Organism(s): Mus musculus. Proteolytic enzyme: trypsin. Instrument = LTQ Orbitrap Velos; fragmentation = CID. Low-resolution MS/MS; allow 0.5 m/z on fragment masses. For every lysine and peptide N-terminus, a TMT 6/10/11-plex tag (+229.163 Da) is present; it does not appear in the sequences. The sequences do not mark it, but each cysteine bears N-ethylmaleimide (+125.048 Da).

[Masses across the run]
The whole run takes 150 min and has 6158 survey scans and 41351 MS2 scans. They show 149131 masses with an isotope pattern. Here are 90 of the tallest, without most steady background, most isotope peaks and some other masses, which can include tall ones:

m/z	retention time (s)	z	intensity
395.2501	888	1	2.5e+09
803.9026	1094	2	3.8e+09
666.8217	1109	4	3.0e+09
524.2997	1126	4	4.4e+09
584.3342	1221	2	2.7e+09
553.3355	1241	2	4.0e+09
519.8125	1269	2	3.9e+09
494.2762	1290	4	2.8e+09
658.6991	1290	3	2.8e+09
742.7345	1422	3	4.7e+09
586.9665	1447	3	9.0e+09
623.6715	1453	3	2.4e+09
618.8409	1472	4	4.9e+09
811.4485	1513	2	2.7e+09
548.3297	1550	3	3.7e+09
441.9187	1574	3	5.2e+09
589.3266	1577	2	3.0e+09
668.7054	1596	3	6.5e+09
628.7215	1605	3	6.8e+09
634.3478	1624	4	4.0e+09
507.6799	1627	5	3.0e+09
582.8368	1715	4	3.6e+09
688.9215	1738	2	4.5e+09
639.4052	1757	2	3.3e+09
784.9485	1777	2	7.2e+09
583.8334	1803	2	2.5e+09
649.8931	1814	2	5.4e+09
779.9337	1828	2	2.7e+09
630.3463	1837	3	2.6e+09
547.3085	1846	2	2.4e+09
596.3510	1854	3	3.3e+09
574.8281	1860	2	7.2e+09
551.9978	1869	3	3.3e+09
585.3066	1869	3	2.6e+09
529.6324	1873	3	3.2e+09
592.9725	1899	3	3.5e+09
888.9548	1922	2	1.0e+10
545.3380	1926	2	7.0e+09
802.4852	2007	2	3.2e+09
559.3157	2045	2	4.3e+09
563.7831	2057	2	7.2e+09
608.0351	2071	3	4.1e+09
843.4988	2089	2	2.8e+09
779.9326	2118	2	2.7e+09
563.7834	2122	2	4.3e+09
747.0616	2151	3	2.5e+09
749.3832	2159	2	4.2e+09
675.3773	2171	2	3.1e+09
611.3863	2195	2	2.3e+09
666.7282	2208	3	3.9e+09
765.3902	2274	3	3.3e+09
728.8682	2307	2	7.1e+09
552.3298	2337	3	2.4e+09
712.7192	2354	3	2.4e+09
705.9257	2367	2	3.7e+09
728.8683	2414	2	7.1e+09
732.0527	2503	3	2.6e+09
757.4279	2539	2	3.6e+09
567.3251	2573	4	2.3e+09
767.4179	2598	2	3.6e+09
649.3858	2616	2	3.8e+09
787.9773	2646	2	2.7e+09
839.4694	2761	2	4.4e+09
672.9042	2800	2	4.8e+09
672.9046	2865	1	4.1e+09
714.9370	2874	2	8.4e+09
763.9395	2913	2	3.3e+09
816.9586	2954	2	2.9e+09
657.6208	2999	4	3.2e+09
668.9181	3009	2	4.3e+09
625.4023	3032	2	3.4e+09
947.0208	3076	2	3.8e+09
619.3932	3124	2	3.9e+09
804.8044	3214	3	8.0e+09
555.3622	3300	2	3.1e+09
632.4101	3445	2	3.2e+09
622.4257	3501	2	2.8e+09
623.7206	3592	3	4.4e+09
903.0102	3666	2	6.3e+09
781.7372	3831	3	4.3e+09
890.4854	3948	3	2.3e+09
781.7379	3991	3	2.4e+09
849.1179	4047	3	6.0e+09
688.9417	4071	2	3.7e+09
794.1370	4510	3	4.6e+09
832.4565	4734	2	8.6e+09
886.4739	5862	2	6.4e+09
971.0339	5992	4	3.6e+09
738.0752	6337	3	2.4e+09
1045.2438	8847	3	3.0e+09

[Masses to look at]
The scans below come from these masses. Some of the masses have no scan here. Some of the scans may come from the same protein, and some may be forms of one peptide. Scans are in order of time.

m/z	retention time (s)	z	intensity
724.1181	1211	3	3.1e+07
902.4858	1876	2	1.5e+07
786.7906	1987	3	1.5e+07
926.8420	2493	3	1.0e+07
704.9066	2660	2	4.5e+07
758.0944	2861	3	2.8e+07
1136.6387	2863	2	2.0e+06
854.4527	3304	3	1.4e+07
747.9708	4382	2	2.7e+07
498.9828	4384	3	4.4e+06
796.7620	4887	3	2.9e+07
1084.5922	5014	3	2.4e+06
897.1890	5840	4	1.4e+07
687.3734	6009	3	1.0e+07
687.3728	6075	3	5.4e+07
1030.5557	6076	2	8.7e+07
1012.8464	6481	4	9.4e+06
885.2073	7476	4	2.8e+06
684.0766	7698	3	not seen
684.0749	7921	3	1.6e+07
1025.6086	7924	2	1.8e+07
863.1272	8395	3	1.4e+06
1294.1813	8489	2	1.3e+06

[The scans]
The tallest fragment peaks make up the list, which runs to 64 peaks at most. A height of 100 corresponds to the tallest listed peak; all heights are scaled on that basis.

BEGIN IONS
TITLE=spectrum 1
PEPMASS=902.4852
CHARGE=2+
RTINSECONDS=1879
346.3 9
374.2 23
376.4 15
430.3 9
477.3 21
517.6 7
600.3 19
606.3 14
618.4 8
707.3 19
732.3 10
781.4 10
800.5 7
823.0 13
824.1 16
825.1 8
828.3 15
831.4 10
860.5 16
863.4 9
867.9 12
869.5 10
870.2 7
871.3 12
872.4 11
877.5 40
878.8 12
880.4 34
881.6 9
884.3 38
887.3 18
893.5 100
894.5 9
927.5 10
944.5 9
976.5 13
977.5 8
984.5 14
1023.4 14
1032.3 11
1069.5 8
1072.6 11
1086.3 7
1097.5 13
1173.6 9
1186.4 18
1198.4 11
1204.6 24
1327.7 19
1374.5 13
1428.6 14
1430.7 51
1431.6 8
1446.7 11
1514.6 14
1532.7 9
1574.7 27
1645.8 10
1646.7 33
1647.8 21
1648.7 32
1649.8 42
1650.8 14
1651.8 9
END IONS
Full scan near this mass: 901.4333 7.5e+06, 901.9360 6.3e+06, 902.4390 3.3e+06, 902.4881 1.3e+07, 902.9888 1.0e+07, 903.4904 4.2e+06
Fragment annotation: y1 +K 376.4, y2 +T 477.3, y3 +E 606.3, y4 +T 707.3, y6 +GL 877.5, y7 +V 976.5, y8 +C 1204.6, y10 +PE 1430.7, b2 +GS 374.2, b4 +PE 600.3, b5 +C 828.3, b6 +V 927.5, b7 +G 984.5, b8 +L 1097.5, b9 +T 1198.4, b10 +E 1327.7, b11 +T 1428.6, a2 346.3, a5 800.5, a8 1069.5, precursor-H2O(2+) 893.5, y7 iso1 977.5, y10 iso1 1431.6
Peptide candidates:
1. GSPECVGLTETK, probability 99%
From: Stromal interaction molecule 2 (Stim2, P83093)

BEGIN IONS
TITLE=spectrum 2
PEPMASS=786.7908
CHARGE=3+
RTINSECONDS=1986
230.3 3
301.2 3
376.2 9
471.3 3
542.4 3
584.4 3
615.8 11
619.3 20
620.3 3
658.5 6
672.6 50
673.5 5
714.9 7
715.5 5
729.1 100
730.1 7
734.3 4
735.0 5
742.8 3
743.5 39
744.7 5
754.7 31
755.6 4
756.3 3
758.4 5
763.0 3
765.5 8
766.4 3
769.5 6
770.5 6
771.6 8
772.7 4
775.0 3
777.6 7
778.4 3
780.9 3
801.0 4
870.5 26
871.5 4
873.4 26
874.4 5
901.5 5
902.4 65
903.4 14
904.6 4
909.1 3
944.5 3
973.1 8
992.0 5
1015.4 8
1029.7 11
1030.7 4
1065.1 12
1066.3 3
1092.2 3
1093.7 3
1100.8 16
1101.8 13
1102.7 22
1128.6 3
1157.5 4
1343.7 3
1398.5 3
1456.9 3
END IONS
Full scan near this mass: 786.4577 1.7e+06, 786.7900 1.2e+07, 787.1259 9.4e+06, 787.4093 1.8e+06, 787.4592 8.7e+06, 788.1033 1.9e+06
Fragment annotation: y1 +K 376.2, y3 +NE 619.3, y4 +D 734.3, y6 +PA 902.4, y7 +I 1015.4, y8 +L 1128.6, y9(2+) +K 743.5, y10(2+) +D 801.0, y12(2+) +SE 909.1, y13(2+) +A 944.5, y14(2+) +G 973.1, y15(2+) +I 1029.7, b1 +A 301.2, b3 +IG 471.3, b4 +A 542.4, b6 +SE 758.4, b7 +D 873.4, b8(2+) +K 615.8, b9 +L 1343.7, b9(2+) 672.6, b10 +I 1456.9, b10(2+) 729.1, b11(2+) +P 777.6, b13(2+) +AD 870.5, b15(2+) +NE 992.0, y3 iso1 620.3, b7 iso1 874.4, y6 iso1 903.4
Peptide candidates:
1. AIGASEDKLIPADNEK, probability 99%
From: Dihydrolipoyllysine-residue acetyltransferase component of pyruvate dehydrogenase complex, mitochondrial (Dlat, Q8BMF4)

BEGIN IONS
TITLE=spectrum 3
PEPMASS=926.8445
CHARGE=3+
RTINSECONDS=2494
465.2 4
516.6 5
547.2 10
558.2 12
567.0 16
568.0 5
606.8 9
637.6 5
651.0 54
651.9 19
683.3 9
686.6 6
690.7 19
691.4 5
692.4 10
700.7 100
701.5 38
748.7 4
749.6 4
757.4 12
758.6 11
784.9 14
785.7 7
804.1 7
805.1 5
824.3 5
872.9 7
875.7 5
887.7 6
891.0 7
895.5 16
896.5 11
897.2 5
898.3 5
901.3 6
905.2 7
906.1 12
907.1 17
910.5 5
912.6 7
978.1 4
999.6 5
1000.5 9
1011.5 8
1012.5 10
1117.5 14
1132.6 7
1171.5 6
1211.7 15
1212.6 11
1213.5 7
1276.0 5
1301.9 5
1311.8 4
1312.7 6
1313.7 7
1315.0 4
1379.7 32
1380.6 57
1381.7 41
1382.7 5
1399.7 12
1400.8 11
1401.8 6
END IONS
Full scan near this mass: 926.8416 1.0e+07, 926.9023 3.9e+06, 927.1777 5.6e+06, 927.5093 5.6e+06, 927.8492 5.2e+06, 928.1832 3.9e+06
Fragment annotation: y5 547.2, y7 +PI 757.4, y9 +LE 999.6, y13 1379.7, y13(2+) 690.7, b6 1132.6, b6(2+) 567.0, b8(2+) +PA 651.0, b9 +V 1399.7, b9(2+) 700.7, b11(2+) +PA 784.9, b15(2+) 1011.5, y11 or b7-H2O 1211.7, b9 iso1 1400.8
Peptide candidates:
1. KDNSQTPAVPAPDLEPIPSTSR, probability 90%
From: Multiple PDZ domain protein (Mpdz, Q8VBX6)

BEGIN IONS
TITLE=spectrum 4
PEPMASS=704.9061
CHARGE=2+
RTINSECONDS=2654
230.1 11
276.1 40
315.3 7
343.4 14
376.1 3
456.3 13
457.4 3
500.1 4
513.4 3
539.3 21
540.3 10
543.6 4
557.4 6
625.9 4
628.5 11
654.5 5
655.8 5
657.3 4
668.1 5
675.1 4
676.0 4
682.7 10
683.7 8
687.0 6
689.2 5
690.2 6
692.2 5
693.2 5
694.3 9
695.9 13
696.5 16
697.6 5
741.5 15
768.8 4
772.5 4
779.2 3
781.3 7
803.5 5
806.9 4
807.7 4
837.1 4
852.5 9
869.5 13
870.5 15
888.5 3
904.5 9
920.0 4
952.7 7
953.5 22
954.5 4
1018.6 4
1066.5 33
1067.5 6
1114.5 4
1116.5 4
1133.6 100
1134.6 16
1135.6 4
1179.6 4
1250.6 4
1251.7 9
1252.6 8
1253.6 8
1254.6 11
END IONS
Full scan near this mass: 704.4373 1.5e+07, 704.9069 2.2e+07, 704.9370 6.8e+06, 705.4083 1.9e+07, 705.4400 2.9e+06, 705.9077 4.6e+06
Fragment annotation: y2 +TR 276.1, y6 781.3, y7 +A 852.5, y8 +T 953.5, y9 +I 1066.5, b1 +I 343.4, b2 +I 456.3, b3 +T 557.4, b4 +A 628.5, b5 +I 741.5, b6 +Y 904.5, b7 +N 1018.6, b8 +D 1133.6, b3-H2O 539.3, a1 315.3, precursor-H2O(2+) 695.9, b2 iso1 457.4, b3-H2O iso1 540.3, y8 iso1 954.5, y9 iso1 1067.5, b8 iso1 1134.6
Peptide candidates:
1. IITAIYNDTR, probability 99%
From: DnaJ homolog subfamily C member 4 (Dnajc4, Q9D844)

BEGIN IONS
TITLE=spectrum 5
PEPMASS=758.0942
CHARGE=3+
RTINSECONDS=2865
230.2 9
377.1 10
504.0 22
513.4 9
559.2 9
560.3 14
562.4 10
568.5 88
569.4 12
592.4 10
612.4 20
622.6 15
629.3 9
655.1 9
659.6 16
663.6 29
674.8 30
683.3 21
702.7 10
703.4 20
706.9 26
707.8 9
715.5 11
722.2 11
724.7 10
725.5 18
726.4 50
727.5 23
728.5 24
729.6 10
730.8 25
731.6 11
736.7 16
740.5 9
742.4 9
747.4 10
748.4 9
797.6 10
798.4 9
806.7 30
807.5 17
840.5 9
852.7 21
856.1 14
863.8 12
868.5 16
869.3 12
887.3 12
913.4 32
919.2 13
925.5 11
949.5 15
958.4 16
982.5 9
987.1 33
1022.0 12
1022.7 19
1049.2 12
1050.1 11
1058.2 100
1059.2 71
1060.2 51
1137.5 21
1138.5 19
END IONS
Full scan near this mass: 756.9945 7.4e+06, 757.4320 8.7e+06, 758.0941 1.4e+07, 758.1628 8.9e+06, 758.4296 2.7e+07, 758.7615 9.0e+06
Fragment annotation: y2 +WK 562.4, y4(2+) +SK 504.0, y5(2+) +E 568.5, y8(2+) +GPD 703.4, y12(2+) 913.4, b4 592.4, b6 +YL 868.5, b7 +G 925.5, b8 +P 1022.7, b9 +D 1137.5, b12(2+) +ESK 856.1
Peptide candidates:
1. AFSGYLGPDESKWK, probability 99%
From: S-formylglutathione hydrolase (Esd, Q9R0P3)

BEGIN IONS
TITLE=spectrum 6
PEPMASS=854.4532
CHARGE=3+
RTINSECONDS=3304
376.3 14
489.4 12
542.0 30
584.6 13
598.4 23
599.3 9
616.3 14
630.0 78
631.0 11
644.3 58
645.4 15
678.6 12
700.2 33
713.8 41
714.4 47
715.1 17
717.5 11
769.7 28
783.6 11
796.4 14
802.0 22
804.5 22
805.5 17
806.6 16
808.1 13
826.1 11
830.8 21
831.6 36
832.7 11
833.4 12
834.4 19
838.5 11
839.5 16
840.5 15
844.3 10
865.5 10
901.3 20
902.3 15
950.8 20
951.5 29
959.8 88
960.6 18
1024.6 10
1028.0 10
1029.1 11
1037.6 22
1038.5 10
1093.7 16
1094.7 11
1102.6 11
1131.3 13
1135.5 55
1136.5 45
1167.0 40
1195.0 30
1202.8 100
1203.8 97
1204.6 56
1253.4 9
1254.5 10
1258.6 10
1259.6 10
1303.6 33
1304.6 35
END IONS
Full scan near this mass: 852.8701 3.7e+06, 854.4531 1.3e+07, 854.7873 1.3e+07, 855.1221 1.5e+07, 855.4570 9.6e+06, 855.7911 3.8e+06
Fragment annotation: y1 +K 376.3, y2 +L 489.4, y3 +C 717.5, y4 +S 804.5, y5 +F 951.5, y6 +S 1038.5, y7 +P 1135.5, y9 +PA 1303.6, y12(2+) +QEK 959.8, y14(2+) +CD 1131.3, b3 +ACD 644.3, b5 +QE 901.3, b6 +K 1258.6, b6(2+) 630.0, b8(2+) +PA 713.8, b14(2+) 1093.7, b13-H2O(2+) 1028.0, a3 616.3, b7(2+) or y13(3+) 678.6, b3 iso1 645.4, y7 iso1 1136.5
Peptide candidates:
1. ACDQEKPAPSFSCLK, probability 99%
From: Cerebellar degeneration-related protein 2 (Cdr2, P97817)

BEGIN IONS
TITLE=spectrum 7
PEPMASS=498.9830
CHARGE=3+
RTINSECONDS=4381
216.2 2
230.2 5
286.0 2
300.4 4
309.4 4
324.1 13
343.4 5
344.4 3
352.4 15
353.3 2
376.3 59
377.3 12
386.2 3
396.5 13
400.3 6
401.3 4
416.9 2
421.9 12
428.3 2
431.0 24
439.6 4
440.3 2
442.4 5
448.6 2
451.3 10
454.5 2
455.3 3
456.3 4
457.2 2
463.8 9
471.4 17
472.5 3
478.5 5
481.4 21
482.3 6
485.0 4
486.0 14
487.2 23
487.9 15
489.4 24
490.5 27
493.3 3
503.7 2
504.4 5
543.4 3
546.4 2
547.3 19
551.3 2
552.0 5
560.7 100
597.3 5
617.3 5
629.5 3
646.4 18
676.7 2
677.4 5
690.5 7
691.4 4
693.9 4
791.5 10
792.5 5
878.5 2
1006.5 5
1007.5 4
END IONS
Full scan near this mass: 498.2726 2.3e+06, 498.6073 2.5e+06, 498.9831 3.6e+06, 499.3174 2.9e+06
Fragment annotation: y1 +K 376.3, y2 +L 489.4, y3 +Q 617.3, b1 +L 343.4, b2 +L 456.3, b3 +S 543.4, b4 +F 690.5, b5 +T 791.5, b5(2+) 396.5, b6 +S 878.5, b7(2+) +Q 503.7, b8(2+) +L 560.7, y2-H2O 471.4, b6-H2O(2+) 431.0, y1 iso1 377.3, y2-H2O iso1 472.5, b4 iso1 691.4, b5 iso1 792.5
Peptide candidates:
1. LLSFTSQLK, probability 99%
From: Solute carrier family 12 member 7 (Slc12a7, Q9WVL3)

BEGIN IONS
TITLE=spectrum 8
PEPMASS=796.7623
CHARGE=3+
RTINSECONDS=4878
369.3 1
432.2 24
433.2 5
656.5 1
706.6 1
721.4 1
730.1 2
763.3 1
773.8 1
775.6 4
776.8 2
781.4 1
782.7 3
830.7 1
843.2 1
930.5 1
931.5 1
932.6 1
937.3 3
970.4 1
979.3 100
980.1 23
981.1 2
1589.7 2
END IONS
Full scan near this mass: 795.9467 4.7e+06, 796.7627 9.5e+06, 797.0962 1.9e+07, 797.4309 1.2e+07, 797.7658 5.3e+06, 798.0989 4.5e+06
Fragment annotation: y17(2+) 979.3, b2 +SD 432.2, b11(2+) 730.1, b2 iso1 433.2
Peptide candidates:
1. SDPRDPTSLLFPESELSIR, probability 60%
2. none of these, probability 40%
From: Zinc transporter ZIP11 (Slc39a11, Q8BWY7), if the peptide is right

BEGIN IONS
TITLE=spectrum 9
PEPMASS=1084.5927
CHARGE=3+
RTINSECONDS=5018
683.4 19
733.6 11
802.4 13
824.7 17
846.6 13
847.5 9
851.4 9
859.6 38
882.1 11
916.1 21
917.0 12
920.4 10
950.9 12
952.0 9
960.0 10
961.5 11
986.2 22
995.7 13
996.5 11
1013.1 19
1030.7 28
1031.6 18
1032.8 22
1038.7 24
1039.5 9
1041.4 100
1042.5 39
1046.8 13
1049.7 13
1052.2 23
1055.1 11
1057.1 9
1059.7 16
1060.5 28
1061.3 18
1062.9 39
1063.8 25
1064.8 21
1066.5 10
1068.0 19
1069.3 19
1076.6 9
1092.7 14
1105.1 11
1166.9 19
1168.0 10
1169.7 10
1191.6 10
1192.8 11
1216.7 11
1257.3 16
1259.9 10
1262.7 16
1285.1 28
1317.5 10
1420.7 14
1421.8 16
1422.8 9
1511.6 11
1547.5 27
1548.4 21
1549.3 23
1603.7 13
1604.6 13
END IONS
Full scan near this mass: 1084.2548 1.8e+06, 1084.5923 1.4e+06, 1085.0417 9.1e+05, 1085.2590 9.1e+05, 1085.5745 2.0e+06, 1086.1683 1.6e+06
Fragment annotation: y2 +KK 733.6, y3 +L 846.6, y4 +D 961.5, y5 +M 1092.7, y6 +V 1191.6, y7 +A 1262.7, y9 +SA 1420.7, y11(2+) +NI 824.7, y12(2+) +D 882.1, y16(2+) 1166.9, y18(2+) +HV 1285.1, b5 683.4, b12 1603.7, b13(2+) +N 859.6, b14(2+) +I 916.1, b17(2+) +SAA 1030.7, b21(2+) 1259.9, y3 iso1 847.5, y9 iso1 1421.8, b12 iso1 1604.6
Peptide candidates:
1. AGGMHHVCIEVDNISAAVMDLKK isolated at M+1, probability 75%
2. AGGMHHVCIEVDN[+0.9840]ISAAVMDLKK, probability 25%
Deamidation and a 13C precursor both add about 1 Da.
From: Methylmalonyl-CoA epimerase, mitochondrial (Mcee, Q9D1I5)

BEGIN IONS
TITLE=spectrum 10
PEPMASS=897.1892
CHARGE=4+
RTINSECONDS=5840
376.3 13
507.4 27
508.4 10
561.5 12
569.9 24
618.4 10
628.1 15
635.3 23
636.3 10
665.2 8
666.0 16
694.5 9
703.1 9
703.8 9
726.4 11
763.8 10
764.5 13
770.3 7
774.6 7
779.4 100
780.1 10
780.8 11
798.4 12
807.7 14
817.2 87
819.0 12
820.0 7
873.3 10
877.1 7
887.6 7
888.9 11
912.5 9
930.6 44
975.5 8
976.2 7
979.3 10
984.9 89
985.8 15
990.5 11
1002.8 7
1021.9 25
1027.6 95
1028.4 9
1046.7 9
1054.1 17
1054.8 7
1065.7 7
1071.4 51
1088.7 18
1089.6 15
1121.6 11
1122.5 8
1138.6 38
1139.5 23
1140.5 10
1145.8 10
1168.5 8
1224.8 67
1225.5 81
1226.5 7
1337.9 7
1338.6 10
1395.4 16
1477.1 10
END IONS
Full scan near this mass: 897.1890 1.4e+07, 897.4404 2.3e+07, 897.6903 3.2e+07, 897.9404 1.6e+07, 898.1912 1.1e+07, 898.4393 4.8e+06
Fragment annotation: y1 +K 376.3, y2 +M 507.4, y3 +Q 635.3, y4 +Y 798.4, y5 +N 912.5, y7 +PE 1138.6, y7(2+) 569.9, b11(2+) 770.3, b15(2+) 1054.1, b16(2+) +C 1168.5, b16(3+) 779.4, b17(2+) +L 1224.8, b17(3+) 817.2, b19(2+) +PE 1337.9, b20(3+) +N 930.6, b21(3+) +Y 984.9, b22(3+) +Q 1027.6, y3-NH3 618.4, y7-NH3 1121.6, y2 iso1 508.4, y3 iso1 636.3, y7-NH3 iso1 1122.5, y7 iso1 1139.5
Peptide candidates:
1. ARPDDLMNMQHCNLLCLPENYQMK, probability 99%
From: N-terminal amino-acid N(alpha)-acetyltransferase NatA (Naa12, Q9CQX6)

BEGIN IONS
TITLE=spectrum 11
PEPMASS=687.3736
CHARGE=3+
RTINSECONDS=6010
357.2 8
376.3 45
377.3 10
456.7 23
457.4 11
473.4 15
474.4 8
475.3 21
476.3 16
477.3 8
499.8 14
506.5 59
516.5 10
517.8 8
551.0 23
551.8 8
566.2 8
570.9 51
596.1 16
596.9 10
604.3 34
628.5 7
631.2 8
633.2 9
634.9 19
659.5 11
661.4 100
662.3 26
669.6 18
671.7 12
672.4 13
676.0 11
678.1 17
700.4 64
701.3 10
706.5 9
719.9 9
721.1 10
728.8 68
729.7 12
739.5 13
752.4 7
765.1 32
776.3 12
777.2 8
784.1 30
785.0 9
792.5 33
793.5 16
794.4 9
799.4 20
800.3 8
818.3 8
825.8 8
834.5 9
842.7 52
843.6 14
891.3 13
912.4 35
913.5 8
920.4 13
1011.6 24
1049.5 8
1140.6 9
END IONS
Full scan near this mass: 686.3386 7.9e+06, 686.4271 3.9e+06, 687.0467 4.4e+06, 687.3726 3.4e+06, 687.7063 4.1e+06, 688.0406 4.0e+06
Fragment annotation: y1 +K 376.3, y2 +C 604.3, y3 +G 661.4, y4 +M 792.5, y5 +Q 920.4, y6 +E 1049.5, b5 799.4, b6 +I 912.4, b6(2+) 456.7, b7 +V 1011.6, b7(2+) 506.5, b8 +E 1140.6, b8(2+) 570.9, b9(2+) +Q 634.9, b10(2+) +M 700.4, b11(2+) +G 728.8, b12(2+) +C 842.7, b11-H2O(2+) 719.9, y1 iso1 377.3, y3 iso1 662.3, y4 iso1 793.5, b5 iso1 800.3, b6 iso1 913.5
Peptide candidates:
1. VFPPEIVEQMGCK, probability 99%
From: Vesicle-fusing ATPase (Nsf, P46460)

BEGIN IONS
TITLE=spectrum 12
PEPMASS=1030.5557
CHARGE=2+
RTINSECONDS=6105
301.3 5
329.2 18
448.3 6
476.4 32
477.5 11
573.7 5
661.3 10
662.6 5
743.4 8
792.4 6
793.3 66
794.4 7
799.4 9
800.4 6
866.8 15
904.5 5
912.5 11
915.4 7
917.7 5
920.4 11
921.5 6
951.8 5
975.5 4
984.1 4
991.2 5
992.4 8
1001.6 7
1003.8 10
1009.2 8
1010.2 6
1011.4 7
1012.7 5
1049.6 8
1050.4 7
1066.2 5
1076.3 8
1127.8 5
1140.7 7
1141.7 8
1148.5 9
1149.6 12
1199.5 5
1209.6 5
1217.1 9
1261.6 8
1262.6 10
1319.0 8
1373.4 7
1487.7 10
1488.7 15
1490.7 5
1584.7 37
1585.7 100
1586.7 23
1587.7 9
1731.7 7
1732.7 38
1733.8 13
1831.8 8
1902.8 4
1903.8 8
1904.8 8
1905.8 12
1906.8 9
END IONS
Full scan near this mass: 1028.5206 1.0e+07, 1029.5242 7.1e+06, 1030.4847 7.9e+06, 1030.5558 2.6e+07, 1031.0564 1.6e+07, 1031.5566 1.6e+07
The same neutral mass as scan 11, in a different charge state, but 2 min later. Recurring here: scan 11's b5, b6, b8, y3, y4, y5 and y6.
Fragment annotation: y3 +GCK 661.3, y4 +M 792.4, y5 +Q 920.4, y6 +E 1049.6, y7 +V 1148.5, y8 +I 1261.6, y10 +PE 1487.7, y11 +P 1584.7, y11(2+) 793.3, y12 +F 1731.7, y12(2+) 866.8, b1 +V 329.2, b2 +F 476.4, b5 +PPE 799.4, b6 +I 912.5, b8 +VE 1140.7, a1 301.3, a2 448.3, b2 iso1 477.5, b5 iso1 800.4, y5 iso1 921.5, y6 iso1 1050.4
Peptide candidates:
1. VFPPEIVEQMGCK, probability 99%
From: Vesicle-fusing ATPase (Nsf, P46460)

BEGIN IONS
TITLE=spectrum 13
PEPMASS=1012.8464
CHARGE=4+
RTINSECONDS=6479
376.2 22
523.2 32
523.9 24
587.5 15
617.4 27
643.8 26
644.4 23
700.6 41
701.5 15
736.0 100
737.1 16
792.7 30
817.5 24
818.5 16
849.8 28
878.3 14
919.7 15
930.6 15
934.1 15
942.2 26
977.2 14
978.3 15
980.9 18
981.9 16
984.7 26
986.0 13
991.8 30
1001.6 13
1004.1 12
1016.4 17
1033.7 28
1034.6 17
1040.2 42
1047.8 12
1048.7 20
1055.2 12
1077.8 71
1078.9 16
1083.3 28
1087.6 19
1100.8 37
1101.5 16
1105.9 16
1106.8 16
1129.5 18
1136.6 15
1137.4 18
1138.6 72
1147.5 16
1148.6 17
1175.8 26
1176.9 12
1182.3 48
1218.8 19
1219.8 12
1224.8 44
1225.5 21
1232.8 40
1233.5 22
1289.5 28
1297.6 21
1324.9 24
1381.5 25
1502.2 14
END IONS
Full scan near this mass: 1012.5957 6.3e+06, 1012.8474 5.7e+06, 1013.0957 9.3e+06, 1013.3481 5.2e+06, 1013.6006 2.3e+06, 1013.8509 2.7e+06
Fragment annotation: y1 +K 376.2, y3 +LQ 617.4, y5 +SI 817.5, y7 +AI 1001.6, y14(2+) 919.7, y15(2+) +D 977.2, y16(2+) +L 1033.7, y17(2+) +V 1083.3, y18(2+) +Q 1147.5, y19(2+) +G 1175.8, y20(2+) +N 1232.8, y21(2+) +I 1289.5, y22(2+) +A 1324.9, y23(2+) +L 1381.5, y25(2+) +QI 1502.2, b5(2+) 523.2, b6(2+) +Q 587.5, b7(2+) +I 643.8, b9(2+) +LA 736.0, b10(2+) +I 792.7, b11(2+) +N 849.8, b12(2+) +G 878.3, b13(2+) +Q 942.2, b14(2+) +V 991.8, b16(2+) +LD 1105.9, b25(3+) 1077.8, b28(3+) +SIL 1182.3, b29(3+) +Q 1224.8, y7-NH3 984.7, b2 or b8(2+) 700.6, y6 or b4 930.6, y26(3+) or b24(3+) 1040.2, y5 iso1 818.5
Peptide candidates:
1. LKETDQILAINGQVLDQTITHQQAISILQK isolated at M+1, probability 95%
From: Multiple PDZ domain protein (Mpdz, Q8VBX6)

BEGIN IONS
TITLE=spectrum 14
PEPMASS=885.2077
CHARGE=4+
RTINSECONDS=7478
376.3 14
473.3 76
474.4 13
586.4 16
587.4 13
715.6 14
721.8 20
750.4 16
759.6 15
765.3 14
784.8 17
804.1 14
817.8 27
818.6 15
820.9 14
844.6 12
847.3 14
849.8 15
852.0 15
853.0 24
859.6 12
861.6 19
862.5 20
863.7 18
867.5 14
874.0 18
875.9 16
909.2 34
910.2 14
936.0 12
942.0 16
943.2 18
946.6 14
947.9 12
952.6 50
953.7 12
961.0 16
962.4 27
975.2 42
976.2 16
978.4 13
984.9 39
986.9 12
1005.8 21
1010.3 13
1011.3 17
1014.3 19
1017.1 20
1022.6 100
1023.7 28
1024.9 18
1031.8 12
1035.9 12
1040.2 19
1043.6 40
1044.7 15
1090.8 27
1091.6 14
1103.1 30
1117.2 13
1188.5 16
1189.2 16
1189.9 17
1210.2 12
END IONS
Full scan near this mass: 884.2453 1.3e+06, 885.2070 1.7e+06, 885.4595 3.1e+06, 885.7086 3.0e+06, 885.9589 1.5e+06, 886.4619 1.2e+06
Fragment annotation: y1 +K 376.3, y2 +P 473.3, y3 +L 586.4, y4 +E 715.6, y15(2+) 975.2, y16(2+) +A 1011.3, b15(2+) 909.2, b16(2+) +S 952.6, b19(2+) +SLT 1103.1, b21(2+) +DV 1210.2, b18-H2O(2+) 1043.6, y2 iso1 474.4
Peptide candidates:
1. EVEPCSTTSASAADLSSLTDVYQLELPK, probability 90%
From: Multiple PDZ domain protein (Mpdz, Q8VBX6)

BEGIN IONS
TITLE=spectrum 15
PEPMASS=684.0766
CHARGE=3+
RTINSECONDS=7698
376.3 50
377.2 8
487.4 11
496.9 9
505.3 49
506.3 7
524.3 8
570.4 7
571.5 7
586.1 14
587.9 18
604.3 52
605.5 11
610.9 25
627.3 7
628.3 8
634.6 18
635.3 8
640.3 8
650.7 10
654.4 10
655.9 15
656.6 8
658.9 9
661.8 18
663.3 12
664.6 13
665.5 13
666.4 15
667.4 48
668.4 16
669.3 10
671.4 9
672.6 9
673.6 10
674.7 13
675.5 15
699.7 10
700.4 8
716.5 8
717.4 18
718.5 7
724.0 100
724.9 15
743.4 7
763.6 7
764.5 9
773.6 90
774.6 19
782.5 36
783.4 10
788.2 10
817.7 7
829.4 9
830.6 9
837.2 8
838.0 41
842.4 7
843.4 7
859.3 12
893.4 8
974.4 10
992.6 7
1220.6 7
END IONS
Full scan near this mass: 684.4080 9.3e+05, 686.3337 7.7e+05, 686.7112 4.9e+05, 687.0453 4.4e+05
Fragment annotation: y1 +K 376.3, y2 +E 505.3, y3 +V 604.3, y4 +I 717.4, b4 654.4, b6 +GA 782.5, b8 +PL 992.6, b8(2+) 496.9, b9 +C 1220.6, b9(2+) 610.9, b10(2+) +I 667.4, b11(2+) +I 724.0, b12(2+) +V 773.6, b13(2+) +E 838.0, b6-H2O or b12-H2O(2+) 764.5, y1 iso1 377.2, y2 iso1 506.3, y3 iso1 605.5, y4 iso1 718.5, b6 iso1 783.4
Peptide candidates:
1. DVPLGAPLCIIVEK, probability 99%
From: Dihydrolipoyllysine-residue acetyltransferase component of pyruvate dehydrogenase complex, mitochondrial (Dlat, Q8BMF4)

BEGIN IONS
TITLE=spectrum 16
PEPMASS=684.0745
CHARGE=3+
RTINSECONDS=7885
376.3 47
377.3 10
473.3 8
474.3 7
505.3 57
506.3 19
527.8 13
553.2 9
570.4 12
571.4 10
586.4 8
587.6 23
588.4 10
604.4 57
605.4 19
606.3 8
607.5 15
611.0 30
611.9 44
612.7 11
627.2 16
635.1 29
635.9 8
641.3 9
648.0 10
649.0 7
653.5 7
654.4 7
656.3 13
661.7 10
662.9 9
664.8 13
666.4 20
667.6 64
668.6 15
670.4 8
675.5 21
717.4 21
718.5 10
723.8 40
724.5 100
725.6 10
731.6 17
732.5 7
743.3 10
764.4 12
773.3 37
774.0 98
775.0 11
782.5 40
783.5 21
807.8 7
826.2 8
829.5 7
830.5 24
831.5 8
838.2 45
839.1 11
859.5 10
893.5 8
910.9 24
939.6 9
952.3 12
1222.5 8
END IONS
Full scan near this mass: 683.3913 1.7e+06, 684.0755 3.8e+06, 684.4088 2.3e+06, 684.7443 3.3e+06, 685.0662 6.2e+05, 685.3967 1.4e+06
Same precursor as scan 15, but 3 min later. The peaks in common include that scan's b10(2+), b11(2+), b12(2+), b13(2+), y1, y2, y3 and y4.
Fragment annotation: y1 +K 376.3, y2 +E 505.3, y3 +V 604.4, y4 +I 717.4, y5 +I 830.5, y8(2+) +PLC 635.1, y9(2+) +A 670.4, b4 654.4, b6 +GA 782.5, b9(2+) +PLC 611.0, b10(2+) +I 667.6, b11(2+) +I 723.8, b12(2+) +V 773.3, b13(2+) +E 838.2, b12-H2O(2+) or b6-H2O 764.4, y1 iso1 377.3, y2 iso1 506.3, y3 iso1 605.4, y4 iso1 718.5, b6 iso1 783.5, y5 iso1 831.5
Peptide candidates:
1. DVPLGAPLCIIVEK, probability 99%
From: Dihydrolipoyllysine-residue acetyltransferase component of pyruvate dehydrogenase complex, mitochondrial (Dlat, Q8BMF4)

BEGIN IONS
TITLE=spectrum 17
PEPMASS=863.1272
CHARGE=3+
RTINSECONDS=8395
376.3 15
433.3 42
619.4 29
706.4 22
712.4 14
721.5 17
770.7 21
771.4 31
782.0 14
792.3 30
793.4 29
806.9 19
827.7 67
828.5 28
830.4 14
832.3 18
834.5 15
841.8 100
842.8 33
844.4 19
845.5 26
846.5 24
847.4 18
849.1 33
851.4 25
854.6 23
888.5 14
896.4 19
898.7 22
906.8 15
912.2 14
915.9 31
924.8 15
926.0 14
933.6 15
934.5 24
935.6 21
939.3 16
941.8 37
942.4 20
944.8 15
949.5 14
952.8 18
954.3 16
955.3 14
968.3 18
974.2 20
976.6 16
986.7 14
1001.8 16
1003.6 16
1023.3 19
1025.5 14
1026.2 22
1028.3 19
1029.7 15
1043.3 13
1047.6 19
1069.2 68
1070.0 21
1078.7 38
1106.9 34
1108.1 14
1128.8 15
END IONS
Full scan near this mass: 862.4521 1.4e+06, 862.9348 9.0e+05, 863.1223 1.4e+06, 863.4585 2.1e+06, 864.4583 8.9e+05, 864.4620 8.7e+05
Fragment annotation: y1 +K 376.3, y2 +G 433.3, y3 +W 619.4, y4 +S 706.4, y5 +C 934.5, y6 +L 1047.6, y12(2+) 898.7, y15(2+) +AFA 1043.3, b6 792.3, b12(2+) 771.4, b13(2+) +L 827.7, b14(2+) +C 941.8, b17(2+) +SWG 1106.9, b16-H2O(2+) 1069.2, b11(2+) or b5 721.5
Peptide candidates:
1. SVSAFAPICNPVLCSWGK, probability 99%
From: S-formylglutathione hydrolase (Esd, Q9R0P3)

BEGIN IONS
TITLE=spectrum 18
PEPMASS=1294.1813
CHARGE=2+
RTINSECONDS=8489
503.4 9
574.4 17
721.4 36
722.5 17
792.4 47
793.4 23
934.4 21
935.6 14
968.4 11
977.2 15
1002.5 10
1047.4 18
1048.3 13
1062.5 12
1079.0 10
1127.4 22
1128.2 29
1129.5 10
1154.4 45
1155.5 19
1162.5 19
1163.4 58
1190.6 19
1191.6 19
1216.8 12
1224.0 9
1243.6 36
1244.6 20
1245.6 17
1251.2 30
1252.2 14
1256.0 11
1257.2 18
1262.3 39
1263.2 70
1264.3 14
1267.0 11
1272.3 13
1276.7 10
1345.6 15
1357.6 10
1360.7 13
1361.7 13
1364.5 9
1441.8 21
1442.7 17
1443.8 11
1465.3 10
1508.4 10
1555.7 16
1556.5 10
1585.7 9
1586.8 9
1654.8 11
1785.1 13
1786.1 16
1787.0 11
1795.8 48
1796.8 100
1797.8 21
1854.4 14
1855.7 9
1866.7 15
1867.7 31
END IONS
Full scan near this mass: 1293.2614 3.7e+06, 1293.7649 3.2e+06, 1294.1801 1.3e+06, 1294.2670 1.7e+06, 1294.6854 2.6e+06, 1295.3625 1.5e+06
The same neutral mass as scan 17, in a different charge state, but 2 min later. Recurring here: that scan's b6, y5 and y6.
Fragment annotation: y5 934.4, y6 +L 1047.4, y8 +PV 1243.6, y9 +N 1357.6, y10 +C 1585.7, y12 +PI 1795.8, b3 +SVS 503.4, b4 +A 574.4, b5 +F 721.4, b6 +A 792.4, b8 +PI 1002.5, b11 +CNP 1441.8, y7-NH3 1129.5, b5 iso1 722.5, b6 iso1 793.4, y5 iso1 935.6, y6 iso1 1048.3, y8 iso1 1244.6, b11 iso1 1442.7, y10 iso1 1586.8
Peptide candidates:
1. SVSAFAPICNPVLCSWGK, probability 99%
From: S-formylglutathione hydrolase (Esd, Q9R0P3)

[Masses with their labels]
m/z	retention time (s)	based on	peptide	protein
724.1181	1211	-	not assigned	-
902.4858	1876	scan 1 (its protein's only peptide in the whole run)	GSPECVGLTETK	Stim2 (rests on one peptide)
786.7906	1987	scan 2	AIGASEDKLIPADNEK	Dlat
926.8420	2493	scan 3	KDNSQTPAVPAPDLEPIPSTSR	Mpdz
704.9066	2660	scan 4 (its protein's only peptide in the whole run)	IITAIYNDTR	Dnajc4 (rests on one peptide)
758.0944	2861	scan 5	AFSGYLGPDESKWK	Esd
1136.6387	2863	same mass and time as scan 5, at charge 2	AFSGYLGPDESKWK	Esd
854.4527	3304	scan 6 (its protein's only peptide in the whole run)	ACDQEKPAPSFSCLK	Cdr2 (rests on one peptide)
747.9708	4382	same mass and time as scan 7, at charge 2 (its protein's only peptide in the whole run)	LLSFTSQLK	Slc12a7 (rests on one peptide)
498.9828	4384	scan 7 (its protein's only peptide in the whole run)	LLSFTSQLK	Slc12a7 (rests on one peptide)
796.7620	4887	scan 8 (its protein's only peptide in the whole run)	SDPRDPTSLLFPESELSIR (uncertain)	Slc39a11, if the peptide is right (rests on one peptide)
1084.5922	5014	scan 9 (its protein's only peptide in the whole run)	AGGMHHVCIEVDNISAAVMDLKK isolated at M+1 (uncertain)	Mcee (rests on one peptide)
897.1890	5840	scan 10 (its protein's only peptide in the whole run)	ARPDDLMNMQHCNLLCLPENYQMK	Naa12 (rests on one peptide)
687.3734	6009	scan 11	VFPPEIVEQMGCK	Nsf
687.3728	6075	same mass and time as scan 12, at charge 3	VFPPEIVEQMGCK	Nsf
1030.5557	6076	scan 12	VFPPEIVEQMGCK	Nsf
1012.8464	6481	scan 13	LKETDQILAINGQVLDQTITHQQAISILQK isolated at M+1	Mpdz
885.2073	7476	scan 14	EVEPCSTTSASAADLSSLTDVYQLELPK	Mpdz
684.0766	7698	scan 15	DVPLGAPLCIIVEK	Dlat
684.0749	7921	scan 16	DVPLGAPLCIIVEK	Dlat
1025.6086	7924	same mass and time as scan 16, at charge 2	DVPLGAPLCIIVEK	Dlat
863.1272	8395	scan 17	SVSAFAPICNPVLCSWGK	Esd
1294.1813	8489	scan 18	SVSAFAPICNPVLCSWGK	Esd

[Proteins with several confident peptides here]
- Scans 2, 15 and 16: 2 peptides of Dihydrolipoyllysine-residue acetyltransferase component of pyruvate dehydrogenase complex, mitochondrial (Dlat, Q8BMF4). These scans cover residues 282-295 and 584-599 of its 642 residues.
- Scans 3, 13 and 14: 3 peptides of Multiple PDZ domain protein (Mpdz, Q8VBX6). These scans cover residues 183-212, 1449-1476 and 1570-1591 of its 2055 residues.
- Scans 5, 17 and 18: 2 peptides of S-formylglutathione hydrolase (Esd, Q9R0P3). These scans cover residues 168-185 and 187-200 of its 282 residues.